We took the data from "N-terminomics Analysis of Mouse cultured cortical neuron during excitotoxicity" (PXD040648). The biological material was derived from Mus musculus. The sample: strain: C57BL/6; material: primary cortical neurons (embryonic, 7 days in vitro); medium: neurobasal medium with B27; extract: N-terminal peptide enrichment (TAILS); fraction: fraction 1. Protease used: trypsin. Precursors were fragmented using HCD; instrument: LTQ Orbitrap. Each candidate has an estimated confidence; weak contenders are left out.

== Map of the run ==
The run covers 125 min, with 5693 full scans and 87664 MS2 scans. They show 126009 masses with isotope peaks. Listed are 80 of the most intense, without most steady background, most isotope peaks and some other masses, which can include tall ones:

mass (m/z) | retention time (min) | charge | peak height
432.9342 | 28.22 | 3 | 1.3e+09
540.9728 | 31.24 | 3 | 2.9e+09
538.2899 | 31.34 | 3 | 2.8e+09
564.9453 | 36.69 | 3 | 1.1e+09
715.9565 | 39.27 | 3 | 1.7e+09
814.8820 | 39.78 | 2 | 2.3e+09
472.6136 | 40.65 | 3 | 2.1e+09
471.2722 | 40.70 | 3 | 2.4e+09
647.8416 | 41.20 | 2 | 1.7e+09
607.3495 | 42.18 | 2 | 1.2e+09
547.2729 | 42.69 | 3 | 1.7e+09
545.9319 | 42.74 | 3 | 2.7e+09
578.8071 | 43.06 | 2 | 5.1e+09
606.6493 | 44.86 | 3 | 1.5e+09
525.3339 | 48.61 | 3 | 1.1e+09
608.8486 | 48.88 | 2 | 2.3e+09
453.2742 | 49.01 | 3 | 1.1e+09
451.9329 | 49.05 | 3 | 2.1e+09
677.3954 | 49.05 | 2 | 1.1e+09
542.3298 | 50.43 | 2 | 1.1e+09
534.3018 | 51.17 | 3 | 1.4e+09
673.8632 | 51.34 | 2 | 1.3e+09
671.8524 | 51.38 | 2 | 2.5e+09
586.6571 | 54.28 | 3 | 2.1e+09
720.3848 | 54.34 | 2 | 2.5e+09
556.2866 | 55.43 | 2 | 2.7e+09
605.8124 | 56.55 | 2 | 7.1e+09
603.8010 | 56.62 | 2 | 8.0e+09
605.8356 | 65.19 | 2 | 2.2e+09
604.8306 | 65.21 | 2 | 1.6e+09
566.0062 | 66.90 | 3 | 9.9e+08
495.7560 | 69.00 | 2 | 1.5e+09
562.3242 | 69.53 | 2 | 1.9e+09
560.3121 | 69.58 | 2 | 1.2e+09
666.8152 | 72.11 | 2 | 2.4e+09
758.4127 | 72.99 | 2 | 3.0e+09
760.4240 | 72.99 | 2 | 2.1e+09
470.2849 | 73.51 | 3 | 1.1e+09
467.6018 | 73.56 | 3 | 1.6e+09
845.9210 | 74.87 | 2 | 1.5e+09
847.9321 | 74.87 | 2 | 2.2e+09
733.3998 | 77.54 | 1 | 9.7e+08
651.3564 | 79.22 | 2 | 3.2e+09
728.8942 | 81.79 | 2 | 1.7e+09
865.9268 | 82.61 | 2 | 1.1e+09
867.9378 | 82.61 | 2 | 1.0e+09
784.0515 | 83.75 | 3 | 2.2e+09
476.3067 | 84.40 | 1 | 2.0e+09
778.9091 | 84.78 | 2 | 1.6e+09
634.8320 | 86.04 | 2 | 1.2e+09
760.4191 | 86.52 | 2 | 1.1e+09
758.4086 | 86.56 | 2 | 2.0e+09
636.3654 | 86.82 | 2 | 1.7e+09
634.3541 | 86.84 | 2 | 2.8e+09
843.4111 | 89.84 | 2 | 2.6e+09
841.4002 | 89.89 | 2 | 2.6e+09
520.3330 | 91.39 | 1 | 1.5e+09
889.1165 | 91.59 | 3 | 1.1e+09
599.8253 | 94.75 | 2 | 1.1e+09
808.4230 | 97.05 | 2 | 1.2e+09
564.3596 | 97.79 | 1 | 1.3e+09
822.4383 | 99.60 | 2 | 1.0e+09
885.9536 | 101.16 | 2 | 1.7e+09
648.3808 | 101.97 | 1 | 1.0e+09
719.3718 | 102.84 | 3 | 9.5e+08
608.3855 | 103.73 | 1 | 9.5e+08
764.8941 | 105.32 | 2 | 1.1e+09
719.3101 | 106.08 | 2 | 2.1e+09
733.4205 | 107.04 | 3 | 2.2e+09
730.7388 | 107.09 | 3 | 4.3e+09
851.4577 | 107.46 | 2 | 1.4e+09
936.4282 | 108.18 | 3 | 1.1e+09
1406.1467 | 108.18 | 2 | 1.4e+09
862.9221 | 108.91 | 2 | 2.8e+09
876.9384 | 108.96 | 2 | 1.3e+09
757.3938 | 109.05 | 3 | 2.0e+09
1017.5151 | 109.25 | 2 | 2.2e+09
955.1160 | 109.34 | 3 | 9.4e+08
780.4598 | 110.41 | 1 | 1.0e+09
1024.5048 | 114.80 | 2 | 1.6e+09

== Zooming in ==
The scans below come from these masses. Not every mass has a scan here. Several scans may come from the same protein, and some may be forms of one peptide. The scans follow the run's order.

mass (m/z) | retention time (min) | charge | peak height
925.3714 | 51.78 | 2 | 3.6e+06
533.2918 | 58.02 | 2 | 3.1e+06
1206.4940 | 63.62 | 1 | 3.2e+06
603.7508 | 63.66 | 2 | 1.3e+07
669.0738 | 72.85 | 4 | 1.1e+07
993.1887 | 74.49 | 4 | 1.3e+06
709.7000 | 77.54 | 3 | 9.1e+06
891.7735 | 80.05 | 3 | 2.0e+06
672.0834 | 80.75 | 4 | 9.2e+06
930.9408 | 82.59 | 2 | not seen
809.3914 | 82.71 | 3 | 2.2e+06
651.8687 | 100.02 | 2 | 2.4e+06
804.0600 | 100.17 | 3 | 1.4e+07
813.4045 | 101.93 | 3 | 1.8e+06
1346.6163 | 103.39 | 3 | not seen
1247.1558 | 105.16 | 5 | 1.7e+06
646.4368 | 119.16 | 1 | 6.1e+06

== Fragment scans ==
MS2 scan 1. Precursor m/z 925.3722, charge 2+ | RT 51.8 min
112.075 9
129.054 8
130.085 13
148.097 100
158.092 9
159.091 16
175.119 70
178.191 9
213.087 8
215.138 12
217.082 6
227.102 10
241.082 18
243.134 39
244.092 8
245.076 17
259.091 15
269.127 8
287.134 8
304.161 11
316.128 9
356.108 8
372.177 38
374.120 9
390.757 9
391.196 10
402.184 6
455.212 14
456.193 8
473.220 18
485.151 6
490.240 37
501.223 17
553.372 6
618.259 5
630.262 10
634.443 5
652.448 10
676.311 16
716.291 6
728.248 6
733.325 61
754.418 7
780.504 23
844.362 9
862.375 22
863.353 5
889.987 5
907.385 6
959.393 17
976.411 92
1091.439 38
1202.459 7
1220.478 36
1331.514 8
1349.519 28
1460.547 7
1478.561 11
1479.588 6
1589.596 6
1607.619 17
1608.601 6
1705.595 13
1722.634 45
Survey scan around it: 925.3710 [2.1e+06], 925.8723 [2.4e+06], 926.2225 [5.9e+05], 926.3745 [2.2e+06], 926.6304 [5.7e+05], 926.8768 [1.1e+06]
Assignments: no assignments
Match: unidentified

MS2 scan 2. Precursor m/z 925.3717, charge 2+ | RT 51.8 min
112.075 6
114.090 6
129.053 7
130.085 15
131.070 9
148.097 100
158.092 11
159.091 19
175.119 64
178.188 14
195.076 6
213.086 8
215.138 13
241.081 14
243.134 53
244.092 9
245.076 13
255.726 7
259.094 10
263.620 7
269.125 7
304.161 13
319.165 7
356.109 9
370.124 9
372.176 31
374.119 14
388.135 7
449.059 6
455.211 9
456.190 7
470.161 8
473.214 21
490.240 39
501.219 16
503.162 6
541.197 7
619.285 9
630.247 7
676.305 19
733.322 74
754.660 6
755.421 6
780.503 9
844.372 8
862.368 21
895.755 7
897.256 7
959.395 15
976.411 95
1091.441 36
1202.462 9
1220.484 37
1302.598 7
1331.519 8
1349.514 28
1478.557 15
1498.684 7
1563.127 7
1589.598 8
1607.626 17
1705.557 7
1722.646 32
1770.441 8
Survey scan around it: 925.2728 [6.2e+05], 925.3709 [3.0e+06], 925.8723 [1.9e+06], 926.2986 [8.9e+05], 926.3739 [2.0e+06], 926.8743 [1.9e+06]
Assignments: no assignments
Match: none found

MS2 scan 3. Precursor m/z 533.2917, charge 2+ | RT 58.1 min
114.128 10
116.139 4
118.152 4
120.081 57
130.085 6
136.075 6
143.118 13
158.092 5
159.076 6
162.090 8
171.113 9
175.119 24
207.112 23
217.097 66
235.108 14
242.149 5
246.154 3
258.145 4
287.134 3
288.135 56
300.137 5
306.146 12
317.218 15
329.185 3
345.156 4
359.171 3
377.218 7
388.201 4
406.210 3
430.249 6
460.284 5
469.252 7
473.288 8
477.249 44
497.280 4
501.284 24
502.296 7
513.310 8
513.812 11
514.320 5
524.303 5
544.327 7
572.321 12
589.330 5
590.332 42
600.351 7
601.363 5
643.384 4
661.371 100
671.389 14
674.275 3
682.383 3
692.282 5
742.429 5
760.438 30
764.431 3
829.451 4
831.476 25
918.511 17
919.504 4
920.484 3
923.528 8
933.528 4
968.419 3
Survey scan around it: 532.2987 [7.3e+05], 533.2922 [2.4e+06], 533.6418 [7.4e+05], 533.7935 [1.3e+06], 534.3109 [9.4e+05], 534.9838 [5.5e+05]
Assignments: 317.218 -> y3, 477.249 -> y4, 590.332 -> y5, 661.371 -> y6, 760.438 -> y7, 831.476 -> y8, 918.511 -> y9, 235.108 -> b2, 306.146 -> b3, 589.330 -> b6, 217.097 -> b2-H2O, 288.135 -> b3-H2O, 207.112 -> a2, 143.118 -> internal AV-CO, 159.076 -> internal SA, 171.113 -> internal AV, 242.149 -> internal AVA, 258.145 -> internal SAV, 345.156 -> internal ALC(cam), 388.201 -> internal C(cam)K(me2)A, 430.249 -> internal LC(cam)K(me2), 501.284 -> internal ALC(cam)K(me2), 120.081 -> imm(F)
Match: FSAVALC(cam)K(me2)AA
How sure: 80%
Other contenders: none in contention

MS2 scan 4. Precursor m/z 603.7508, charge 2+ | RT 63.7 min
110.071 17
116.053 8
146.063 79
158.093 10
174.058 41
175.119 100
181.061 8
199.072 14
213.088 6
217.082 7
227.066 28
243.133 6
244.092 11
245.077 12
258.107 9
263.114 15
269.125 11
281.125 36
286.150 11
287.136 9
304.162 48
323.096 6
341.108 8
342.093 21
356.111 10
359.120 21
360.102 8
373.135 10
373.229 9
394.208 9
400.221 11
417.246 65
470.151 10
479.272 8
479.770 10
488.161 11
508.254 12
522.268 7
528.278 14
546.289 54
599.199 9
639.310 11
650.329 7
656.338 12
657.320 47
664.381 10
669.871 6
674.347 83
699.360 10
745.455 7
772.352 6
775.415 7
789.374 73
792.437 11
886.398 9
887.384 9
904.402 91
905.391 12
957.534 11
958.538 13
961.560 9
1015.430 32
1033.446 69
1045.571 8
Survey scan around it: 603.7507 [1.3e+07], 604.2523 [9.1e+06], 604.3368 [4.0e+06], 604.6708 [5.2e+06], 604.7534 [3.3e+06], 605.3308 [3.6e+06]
Assignments: 175.119 -> y1, 304.162 -> y2, 417.246 -> y3, 546.289 -> y4, 674.347 -> y5, 789.374 -> y6, 904.402 -> y7, 1033.446 -> y8, 174.058 -> b1, 158.093 -> y1-NH3, 286.150 -> y2-H2O, 287.136 -> y2-NH3, 400.221 -> y3-NH3, 528.278 -> y4-H2O, 656.338 -> y5-H2O, 657.320 -> y5-NH3, 772.352 -> y6-NH3, 886.398 -> y7-H2O, 1015.430 -> y8-H2O, 146.063 -> a1, 217.082 -> internal ED-CO, 227.066 -> internal ED-H2O, 243.133 -> internal EL, 244.092 -> internal DQ, 245.077 -> internal ED, 258.107 -> internal QE, 342.093 -> internal EDD-H2O, 359.120 -> internal DDQ, 360.102 -> internal EDD, 373.135 -> internal DQE, 488.161 -> internal EDDQ
Match: (ac)-MEDDQELER
How sure: 99%
Other contenders: none in contention

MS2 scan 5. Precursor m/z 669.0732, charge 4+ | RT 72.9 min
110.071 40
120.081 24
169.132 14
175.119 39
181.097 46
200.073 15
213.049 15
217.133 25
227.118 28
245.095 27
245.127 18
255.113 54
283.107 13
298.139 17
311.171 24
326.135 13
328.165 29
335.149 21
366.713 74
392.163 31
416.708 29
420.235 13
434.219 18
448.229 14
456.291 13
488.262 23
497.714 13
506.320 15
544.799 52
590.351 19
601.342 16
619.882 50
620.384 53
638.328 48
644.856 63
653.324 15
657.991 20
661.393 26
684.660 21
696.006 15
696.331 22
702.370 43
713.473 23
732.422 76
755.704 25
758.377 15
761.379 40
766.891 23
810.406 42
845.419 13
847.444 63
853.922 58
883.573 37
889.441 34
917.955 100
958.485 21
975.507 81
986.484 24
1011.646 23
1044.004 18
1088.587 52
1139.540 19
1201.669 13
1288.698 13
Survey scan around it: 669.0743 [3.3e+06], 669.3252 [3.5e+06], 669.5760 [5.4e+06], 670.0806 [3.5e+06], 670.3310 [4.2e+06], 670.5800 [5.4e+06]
Assignments: 175.119 -> y1, 335.149 -> y2, 434.219 -> y3, 590.351 -> y4, 732.422 -> y6, 366.713 -> y6++, 847.444 -> y7, 975.507 -> y8, 488.262 -> y8++, 1088.587 -> y9, 544.799 -> y9++, 1201.669 -> y10, 601.342 -> y10++, 1288.698 -> y11, 644.856 -> y11++, 702.370 -> y12++, 766.891 -> y13++, 810.406 -> y14++, 853.922 -> y15++, 889.441 -> y16++, 917.955 -> y17++, 986.484 -> y18++, 657.991 -> y18+++, 696.006 -> y19+++, 761.379 -> y21+++, 245.095 -> b2, 392.163 -> b3, 958.485 -> y8-NH3, 758.377 -> y13-NH3++, 845.419 -> y15-NH3++, 181.097 -> b2-CH4SO, 328.165 -> b3-CH4SO, 638.328 -> b6-CH4SO, 217.133 -> internal PF-CO, 245.127 -> internal PF, 311.171 -> internal PVN, 448.229 -> internal PVNH, 110.071 -> imm(H), 120.081 -> imm(F)
Match: M(ox)PFPVNHGASSEDSLLQDAAK(me2)VC(cam)R
How sure: 90%
Other contenders: none in contention

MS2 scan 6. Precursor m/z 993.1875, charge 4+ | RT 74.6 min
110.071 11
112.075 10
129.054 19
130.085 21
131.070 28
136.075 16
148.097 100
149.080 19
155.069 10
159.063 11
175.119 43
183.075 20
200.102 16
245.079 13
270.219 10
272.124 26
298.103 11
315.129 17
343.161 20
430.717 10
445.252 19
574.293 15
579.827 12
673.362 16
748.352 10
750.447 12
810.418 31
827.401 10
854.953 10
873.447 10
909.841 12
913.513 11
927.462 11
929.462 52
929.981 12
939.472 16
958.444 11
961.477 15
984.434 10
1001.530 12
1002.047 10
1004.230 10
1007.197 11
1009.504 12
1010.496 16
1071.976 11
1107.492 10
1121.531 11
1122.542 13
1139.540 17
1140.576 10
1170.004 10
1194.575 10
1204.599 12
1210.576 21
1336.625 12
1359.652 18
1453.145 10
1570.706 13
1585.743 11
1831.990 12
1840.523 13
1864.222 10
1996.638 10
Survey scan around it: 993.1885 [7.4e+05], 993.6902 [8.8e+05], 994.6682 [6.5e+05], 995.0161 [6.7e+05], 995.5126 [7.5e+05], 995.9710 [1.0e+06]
Assignments: 175.119 -> y1, 445.252 -> y4, 574.293 -> y5, 673.362 -> y6, 810.418 -> y7, 939.472 -> y8, 1010.496 -> y9, 1139.540 -> y10, 1210.576 -> y11, 200.102 -> b2, 315.129 -> b3, 1121.531 -> y10-H2O, 183.075 -> b2-NH3, 298.103 -> b3-NH3, 272.124 -> internal AEA, 110.071 -> imm(H), 136.075 -> imm(Y), 1122.542 -> y10-H2O isotope
Match: AQDADDESAYAVQYRPEAEEYTEQAEAEHVEAAQR
How sure: 90%
Other contenders: none in contention

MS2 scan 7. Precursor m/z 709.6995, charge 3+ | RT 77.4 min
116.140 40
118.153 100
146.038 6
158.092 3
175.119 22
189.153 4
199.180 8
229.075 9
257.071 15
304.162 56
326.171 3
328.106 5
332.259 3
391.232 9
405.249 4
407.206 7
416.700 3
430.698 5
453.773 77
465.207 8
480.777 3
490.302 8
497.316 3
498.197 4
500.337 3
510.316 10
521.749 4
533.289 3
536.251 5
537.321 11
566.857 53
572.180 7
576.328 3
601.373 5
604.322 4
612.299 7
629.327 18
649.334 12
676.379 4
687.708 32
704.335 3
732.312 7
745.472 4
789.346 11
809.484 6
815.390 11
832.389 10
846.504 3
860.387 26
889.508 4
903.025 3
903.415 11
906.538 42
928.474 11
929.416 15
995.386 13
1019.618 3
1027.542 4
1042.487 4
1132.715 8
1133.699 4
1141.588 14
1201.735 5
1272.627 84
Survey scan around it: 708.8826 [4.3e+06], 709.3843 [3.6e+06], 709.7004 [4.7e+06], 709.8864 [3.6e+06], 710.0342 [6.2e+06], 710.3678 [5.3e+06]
Assignments: no assignments
Match: unknown

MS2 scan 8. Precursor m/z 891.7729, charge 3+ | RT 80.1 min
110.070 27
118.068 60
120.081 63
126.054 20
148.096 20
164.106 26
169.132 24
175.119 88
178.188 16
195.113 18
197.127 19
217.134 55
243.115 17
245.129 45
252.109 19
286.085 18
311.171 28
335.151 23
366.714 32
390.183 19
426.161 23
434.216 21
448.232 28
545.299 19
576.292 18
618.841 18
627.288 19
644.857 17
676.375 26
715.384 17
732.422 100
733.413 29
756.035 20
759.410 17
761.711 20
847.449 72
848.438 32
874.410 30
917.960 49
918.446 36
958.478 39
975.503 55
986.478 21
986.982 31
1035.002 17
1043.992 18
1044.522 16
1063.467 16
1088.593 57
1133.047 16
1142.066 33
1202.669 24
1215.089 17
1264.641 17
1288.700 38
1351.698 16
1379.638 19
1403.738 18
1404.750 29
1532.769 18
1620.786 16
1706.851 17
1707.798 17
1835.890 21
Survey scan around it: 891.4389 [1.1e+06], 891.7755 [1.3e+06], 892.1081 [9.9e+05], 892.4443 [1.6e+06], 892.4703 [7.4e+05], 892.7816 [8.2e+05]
Same neutral mass as scan 5, at another charge, but 7 min later. Shared peaks include scan 5's y6++, y7, y8, y9, y11, y11++, y17++ and y18++.
Assignments: 175.119 -> y1, 335.151 -> y2, 434.216 -> y3, 732.422 -> y6, 366.714 -> y6++, 847.449 -> y7, 975.503 -> y8, 1088.593 -> y9, 1288.700 -> y11, 644.857 -> y11++, 1403.738 -> y12, 1532.769 -> y13, 1706.851 -> y15, 917.960 -> y17++, 986.478 -> y18++, 1215.089 -> y22++, 715.384 -> y6-NH3, 958.478 -> y8-NH3, 1035.002 -> y19-NH3++, 1133.047 -> y21-NH3++, 169.132 -> internal PV-CO, 197.127 -> internal PV, 217.134 -> internal PF-CO, 245.129 -> internal PF, 252.109 -> internal NH, 311.171 -> internal PVN, 448.232 -> internal PVNH, 576.292 -> internal PVNHGA, 110.070 -> imm(H), 120.081 -> imm(F), 986.982 -> y18++ isotope, 1404.750 -> y12 isotope
Match: M(ox)PFPVNHGASSEDSLLQDAAK(me2)VC(cam)R
How sure: 85%
Other contenders: none in contention

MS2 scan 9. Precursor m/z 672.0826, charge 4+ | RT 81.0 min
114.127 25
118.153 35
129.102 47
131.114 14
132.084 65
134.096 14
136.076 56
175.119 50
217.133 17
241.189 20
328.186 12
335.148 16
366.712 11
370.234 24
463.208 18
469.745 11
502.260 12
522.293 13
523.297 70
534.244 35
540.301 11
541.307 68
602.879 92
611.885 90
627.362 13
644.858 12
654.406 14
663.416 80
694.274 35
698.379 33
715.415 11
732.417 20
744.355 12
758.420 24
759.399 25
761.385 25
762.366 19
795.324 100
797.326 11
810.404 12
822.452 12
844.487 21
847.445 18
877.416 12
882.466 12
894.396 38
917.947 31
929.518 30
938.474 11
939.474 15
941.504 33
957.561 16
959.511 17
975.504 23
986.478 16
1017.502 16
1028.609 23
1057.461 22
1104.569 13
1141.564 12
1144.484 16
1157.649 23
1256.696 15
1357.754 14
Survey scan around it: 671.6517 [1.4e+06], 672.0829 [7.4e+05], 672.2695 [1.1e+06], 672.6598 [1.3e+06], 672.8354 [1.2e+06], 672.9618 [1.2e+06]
Assignments: 175.119 -> y1, 335.148 -> y2, 732.417 -> y6, 366.712 -> y6++, 847.445 -> y7, 975.504 -> y8, 644.858 -> y11++, 810.404 -> y14++, 917.947 -> y17++, 986.478 -> y18++, 1141.564 -> y21++, 761.385 -> y21+++, 132.084 -> a1
Match: (me2)-MPFPVNHGASSEDSLLQDAAK(me2)VC(cam)R
How sure: 40%
Other contenders: none in contention

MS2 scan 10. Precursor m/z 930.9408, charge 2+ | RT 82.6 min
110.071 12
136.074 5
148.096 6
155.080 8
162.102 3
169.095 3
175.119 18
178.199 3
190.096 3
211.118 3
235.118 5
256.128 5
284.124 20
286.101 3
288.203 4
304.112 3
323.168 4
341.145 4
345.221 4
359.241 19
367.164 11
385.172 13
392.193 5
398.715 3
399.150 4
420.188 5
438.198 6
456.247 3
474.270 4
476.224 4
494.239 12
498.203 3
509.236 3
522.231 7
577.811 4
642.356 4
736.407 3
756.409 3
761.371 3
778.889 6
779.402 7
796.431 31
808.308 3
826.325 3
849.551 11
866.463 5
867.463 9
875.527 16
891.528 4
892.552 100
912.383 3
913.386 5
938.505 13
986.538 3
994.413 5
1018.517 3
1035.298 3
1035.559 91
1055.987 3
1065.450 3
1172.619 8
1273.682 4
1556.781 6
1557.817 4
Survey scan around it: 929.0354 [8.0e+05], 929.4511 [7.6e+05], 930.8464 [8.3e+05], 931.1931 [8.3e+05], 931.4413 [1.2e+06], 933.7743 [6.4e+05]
Assignments: 175.119 -> y1, 359.241 -> y3, 474.270 -> y4, 642.356 -> y6, 796.431 -> y8, 867.463 -> y9, 938.505 -> y10, 1035.559 -> y11, 1172.619 -> y12, 1556.781 -> y16, 778.889 -> y16++, 826.325 -> b7, 994.413 -> b9, 1065.450 -> b10, 779.402 -> y8-NH3, 577.811 -> y12-H2O++, 808.308 -> b7-H2O, 155.080 -> internal PG, 169.095 -> internal PA, 235.118 -> internal HP, 284.124 -> internal PGE, 341.145 -> internal GPAD, 385.172 -> internal PGET, 438.198 -> internal PGPAD, 522.231 -> internal PGETH, 110.071 -> imm(H)
Match: (ac)-MMPGETHPAAPGPADLAR
How sure: 99%
Other contenders: none in contention

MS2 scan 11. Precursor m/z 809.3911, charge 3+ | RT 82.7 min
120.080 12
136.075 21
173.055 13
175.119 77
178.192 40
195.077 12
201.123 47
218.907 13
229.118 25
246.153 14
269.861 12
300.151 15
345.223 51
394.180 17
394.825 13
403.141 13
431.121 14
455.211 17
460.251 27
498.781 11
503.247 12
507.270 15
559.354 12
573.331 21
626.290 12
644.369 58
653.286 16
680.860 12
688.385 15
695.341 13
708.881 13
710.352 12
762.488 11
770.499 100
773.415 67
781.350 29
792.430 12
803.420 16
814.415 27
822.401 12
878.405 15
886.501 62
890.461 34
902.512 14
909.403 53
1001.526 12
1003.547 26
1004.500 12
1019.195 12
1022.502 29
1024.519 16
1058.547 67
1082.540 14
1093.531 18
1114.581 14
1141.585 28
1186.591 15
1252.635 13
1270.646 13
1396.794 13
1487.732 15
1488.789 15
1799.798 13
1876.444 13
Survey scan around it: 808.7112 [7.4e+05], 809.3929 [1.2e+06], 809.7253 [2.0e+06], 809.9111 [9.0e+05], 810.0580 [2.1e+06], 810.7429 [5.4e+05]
Assignments: 175.119 -> y1, 246.153 -> y2, 345.223 -> y3, 460.251 -> y4, 573.331 -> y5, 644.369 -> y6, 773.415 -> y7, 886.501 -> y8, 1001.526 -> y9, 1058.547 -> y10, 173.055 -> b2, 403.141 -> b4, 653.286 -> b6, 781.350 -> b7, 909.403 -> b8, 455.211 -> b8++, 1022.502 -> b9, 1093.531 -> b10, 1141.585 -> y11-CH4SO, 814.415 -> y15-H2O++, 201.123 -> internal DL-CO, 229.118 -> internal DL, 394.180 -> internal HQQ, 507.270 -> internal IHQQ
Match: DGETIHQQLAQM(ox)GDLEAIDVAR
How sure: 99%
Other contenders: none in contention

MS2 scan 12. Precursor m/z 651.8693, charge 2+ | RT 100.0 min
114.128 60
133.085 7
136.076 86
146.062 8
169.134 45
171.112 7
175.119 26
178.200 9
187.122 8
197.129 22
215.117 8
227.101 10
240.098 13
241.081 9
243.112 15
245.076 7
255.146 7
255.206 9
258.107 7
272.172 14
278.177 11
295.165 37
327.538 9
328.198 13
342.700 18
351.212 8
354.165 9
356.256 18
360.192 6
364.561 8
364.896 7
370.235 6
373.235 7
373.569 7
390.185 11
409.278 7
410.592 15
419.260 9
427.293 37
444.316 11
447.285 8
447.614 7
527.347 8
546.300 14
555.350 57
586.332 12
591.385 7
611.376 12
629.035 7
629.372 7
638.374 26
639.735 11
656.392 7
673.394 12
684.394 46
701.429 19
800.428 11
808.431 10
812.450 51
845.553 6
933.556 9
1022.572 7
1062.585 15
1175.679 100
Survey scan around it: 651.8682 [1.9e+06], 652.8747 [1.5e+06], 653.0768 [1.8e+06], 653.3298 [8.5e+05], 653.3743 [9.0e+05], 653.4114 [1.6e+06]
Assignments: 295.165 -> y2, 255.206 -> b2, 356.256 -> b3, 427.293 -> b4, 555.350 -> b5, 684.394 -> b6, 812.450 -> b7, 409.278 -> b4-H2O, 114.128 -> a1, 360.192 -> internal PVY, 136.076 -> imm(Y)
Match: (me2)-LLTAQEQPVYI
How sure: 90%
Other contenders: none in contention

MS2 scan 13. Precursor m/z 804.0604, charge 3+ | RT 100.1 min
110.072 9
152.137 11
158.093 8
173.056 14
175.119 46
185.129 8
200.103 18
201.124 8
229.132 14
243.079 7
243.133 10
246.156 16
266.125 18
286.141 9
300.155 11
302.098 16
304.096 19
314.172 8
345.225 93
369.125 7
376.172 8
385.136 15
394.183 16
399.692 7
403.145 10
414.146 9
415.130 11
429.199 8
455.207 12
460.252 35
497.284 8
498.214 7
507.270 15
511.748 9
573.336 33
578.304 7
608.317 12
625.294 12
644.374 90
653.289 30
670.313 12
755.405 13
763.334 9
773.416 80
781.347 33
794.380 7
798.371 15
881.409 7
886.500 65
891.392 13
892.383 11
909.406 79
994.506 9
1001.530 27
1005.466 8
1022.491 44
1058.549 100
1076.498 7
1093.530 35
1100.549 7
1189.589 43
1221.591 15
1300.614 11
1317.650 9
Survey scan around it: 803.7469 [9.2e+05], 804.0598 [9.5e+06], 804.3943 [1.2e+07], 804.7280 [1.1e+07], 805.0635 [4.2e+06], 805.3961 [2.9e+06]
Relative to scan 11, the neutral mass is about 15.99 Da lighter. Recurring here: that scan's y3, y4, y5, y6, y7, y8, y9 and y10.
Assignments: 175.119 -> y1, 246.156 -> y2, 345.225 -> y3, 460.252 -> y4, 573.336 -> y5, 644.374 -> y6, 773.416 -> y7, 886.500 -> y8, 1001.530 -> y9, 1058.549 -> y10, 1189.589 -> y11, 1317.650 -> y12, 173.056 -> b2, 302.098 -> b3, 403.145 -> b4, 653.289 -> b6, 781.347 -> b7, 909.406 -> b8, 455.207 -> b8++, 1022.491 -> b9, 511.748 -> b9++, 1093.530 -> b10, 1221.591 -> b11, 158.093 -> y1-NH3, 229.132 -> y2-NH3, 755.405 -> y7-H2O, 1300.614 -> y12-NH3, 385.136 -> b4-H2O, 763.334 -> b7-H2O, 891.392 -> b8-H2O, 892.383 -> b8-NH3, 1005.466 -> b9-NH3, 1076.498 -> b10-NH3, 625.294 -> a6, 881.409 -> a8, 185.129 -> internal LA, 200.103 -> internal AQ, 243.133 -> internal LE, 266.125 -> internal HQ, 286.141 -> internal GDL, 300.155 -> internal AID, 304.096 -> internal MGD, 314.172 -> internal LEA, 394.183 -> internal HQQ, 429.199 -> internal DLEA, 507.270 -> internal IHQQ, 110.072 -> imm(H)
Match: DGETIHQQLAQMGDLEAIDVAR
How sure: 99%
Other contenders: none in contention

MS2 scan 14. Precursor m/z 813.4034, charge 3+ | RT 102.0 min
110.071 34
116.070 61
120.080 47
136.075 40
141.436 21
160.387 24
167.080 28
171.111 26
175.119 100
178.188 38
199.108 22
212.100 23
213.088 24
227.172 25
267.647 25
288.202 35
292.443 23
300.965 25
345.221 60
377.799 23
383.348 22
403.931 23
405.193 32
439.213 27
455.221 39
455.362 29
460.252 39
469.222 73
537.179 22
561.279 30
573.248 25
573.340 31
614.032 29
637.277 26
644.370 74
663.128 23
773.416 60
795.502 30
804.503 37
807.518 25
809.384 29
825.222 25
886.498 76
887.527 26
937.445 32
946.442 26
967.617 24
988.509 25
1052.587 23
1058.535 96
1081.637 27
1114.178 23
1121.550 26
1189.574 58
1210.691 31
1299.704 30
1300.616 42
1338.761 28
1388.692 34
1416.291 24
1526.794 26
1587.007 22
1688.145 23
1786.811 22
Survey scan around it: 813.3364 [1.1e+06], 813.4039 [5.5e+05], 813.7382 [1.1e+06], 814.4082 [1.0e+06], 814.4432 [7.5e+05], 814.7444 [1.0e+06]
Assignments: no assignments
Match: no confident match

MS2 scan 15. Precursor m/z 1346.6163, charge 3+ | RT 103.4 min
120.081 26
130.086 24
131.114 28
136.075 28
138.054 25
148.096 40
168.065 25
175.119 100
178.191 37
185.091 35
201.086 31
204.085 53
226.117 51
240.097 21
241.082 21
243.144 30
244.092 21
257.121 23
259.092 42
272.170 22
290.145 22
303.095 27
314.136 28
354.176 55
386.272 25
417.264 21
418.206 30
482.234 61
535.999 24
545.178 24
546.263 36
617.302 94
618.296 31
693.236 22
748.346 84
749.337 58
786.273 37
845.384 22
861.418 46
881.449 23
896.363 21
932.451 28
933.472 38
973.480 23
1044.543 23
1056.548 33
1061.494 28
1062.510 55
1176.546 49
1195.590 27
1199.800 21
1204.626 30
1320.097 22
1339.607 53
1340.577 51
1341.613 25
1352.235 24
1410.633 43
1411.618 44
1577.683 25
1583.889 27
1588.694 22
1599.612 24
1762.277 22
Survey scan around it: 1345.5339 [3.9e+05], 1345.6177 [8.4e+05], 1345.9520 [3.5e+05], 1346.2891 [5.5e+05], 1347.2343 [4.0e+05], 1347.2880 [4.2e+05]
Assignments: 175.119 -> y1, 290.145 -> y2, 418.206 -> y3, 546.263 -> y4, 617.302 -> y5, 748.346 -> y6, 861.418 -> y7, 932.451 -> y8, 1061.494 -> y9, 1176.546 -> y10, 1339.607 -> y11, 1410.633 -> y12, 1320.097 -> y24++, 1588.694 -> b29++, 1340.577 -> precursor-NH3+++, 354.176 -> internal PQQ, 482.234 -> internal PQQQ, 136.075 -> imm(Y)
Match: MAAEEPQQQKQEPLGSDSEGVNC(cam)LAYDEAIMAQQDR picked at isotope +1
How sure: 85%
Other contenders: none in contention

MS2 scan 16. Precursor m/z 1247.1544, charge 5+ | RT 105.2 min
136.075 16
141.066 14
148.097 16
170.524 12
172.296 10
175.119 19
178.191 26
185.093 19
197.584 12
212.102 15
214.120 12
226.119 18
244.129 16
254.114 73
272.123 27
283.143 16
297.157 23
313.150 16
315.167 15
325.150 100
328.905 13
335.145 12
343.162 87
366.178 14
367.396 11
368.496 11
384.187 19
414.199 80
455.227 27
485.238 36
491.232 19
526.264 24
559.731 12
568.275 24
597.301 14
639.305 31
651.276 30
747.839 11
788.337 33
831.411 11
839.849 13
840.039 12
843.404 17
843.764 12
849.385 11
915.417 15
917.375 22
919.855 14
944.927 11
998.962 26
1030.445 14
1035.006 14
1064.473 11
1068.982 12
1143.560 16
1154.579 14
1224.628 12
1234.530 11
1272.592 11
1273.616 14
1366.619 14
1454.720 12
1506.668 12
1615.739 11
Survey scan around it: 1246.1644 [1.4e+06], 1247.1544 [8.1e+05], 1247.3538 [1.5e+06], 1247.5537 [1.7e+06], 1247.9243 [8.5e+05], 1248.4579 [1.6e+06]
Assignments: no assignments
Match: unidentified

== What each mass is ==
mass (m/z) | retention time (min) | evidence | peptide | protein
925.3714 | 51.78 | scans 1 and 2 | unassigned | -
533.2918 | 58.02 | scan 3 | FSAVALC(cam)K(me2)AA (uncertain) | Uchl1, if the peptide is right
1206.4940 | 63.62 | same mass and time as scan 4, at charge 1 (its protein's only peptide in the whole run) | (ac)-MEDDQELER | Polr1d (rests on one peptide)
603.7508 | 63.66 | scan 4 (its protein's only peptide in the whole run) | (ac)-MEDDQELER | Polr1d (rests on one peptide)
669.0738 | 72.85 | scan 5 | M(ox)PFPVNHGASSEDSLLQDAAK(me2)VC(cam)R | Uchl1
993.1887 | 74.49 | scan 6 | AQDADDESAYAVQYRPEAEEYTEQAEAEHVEAAQR | Apba1
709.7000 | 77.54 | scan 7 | unassigned | -
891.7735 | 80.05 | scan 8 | M(ox)PFPVNHGASSEDSLLQDAAK(me2)VC(cam)R | Uchl1
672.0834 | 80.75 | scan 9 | (me2)-MPFPVNHGASSEDSLLQDAAK(me2)VC(cam)R (only a guess) | Uchl1, if the peptide is right
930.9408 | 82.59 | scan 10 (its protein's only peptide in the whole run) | (ac)-MMPGETHPAAPGPADLAR | Ice1 (rests on one peptide)
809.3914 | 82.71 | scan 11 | DGETIHQQLAQM(ox)GDLEAIDVAR | Adprh
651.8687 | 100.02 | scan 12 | (me2)-LLTAQEQPVYI | Apba1
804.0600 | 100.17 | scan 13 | DGETIHQQLAQMGDLEAIDVAR | Adprh
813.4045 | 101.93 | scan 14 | unassigned | -
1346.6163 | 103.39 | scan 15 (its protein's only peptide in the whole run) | MAAEEPQQQKQEPLGSDSEGVNC(cam)LAYDEAIMAQQDR picked at isotope +1 | Otub1 (rests on one peptide)
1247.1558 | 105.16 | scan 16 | unassigned | -
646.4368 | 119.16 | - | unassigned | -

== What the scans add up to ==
- Scans 6 and 12: 2 peptides of Amyloid-beta A4 precursor protein-binding family A member 1 (Apba1, B2RUJ5). These scans cover residues 113-147 and 832-842 of its 842 residues.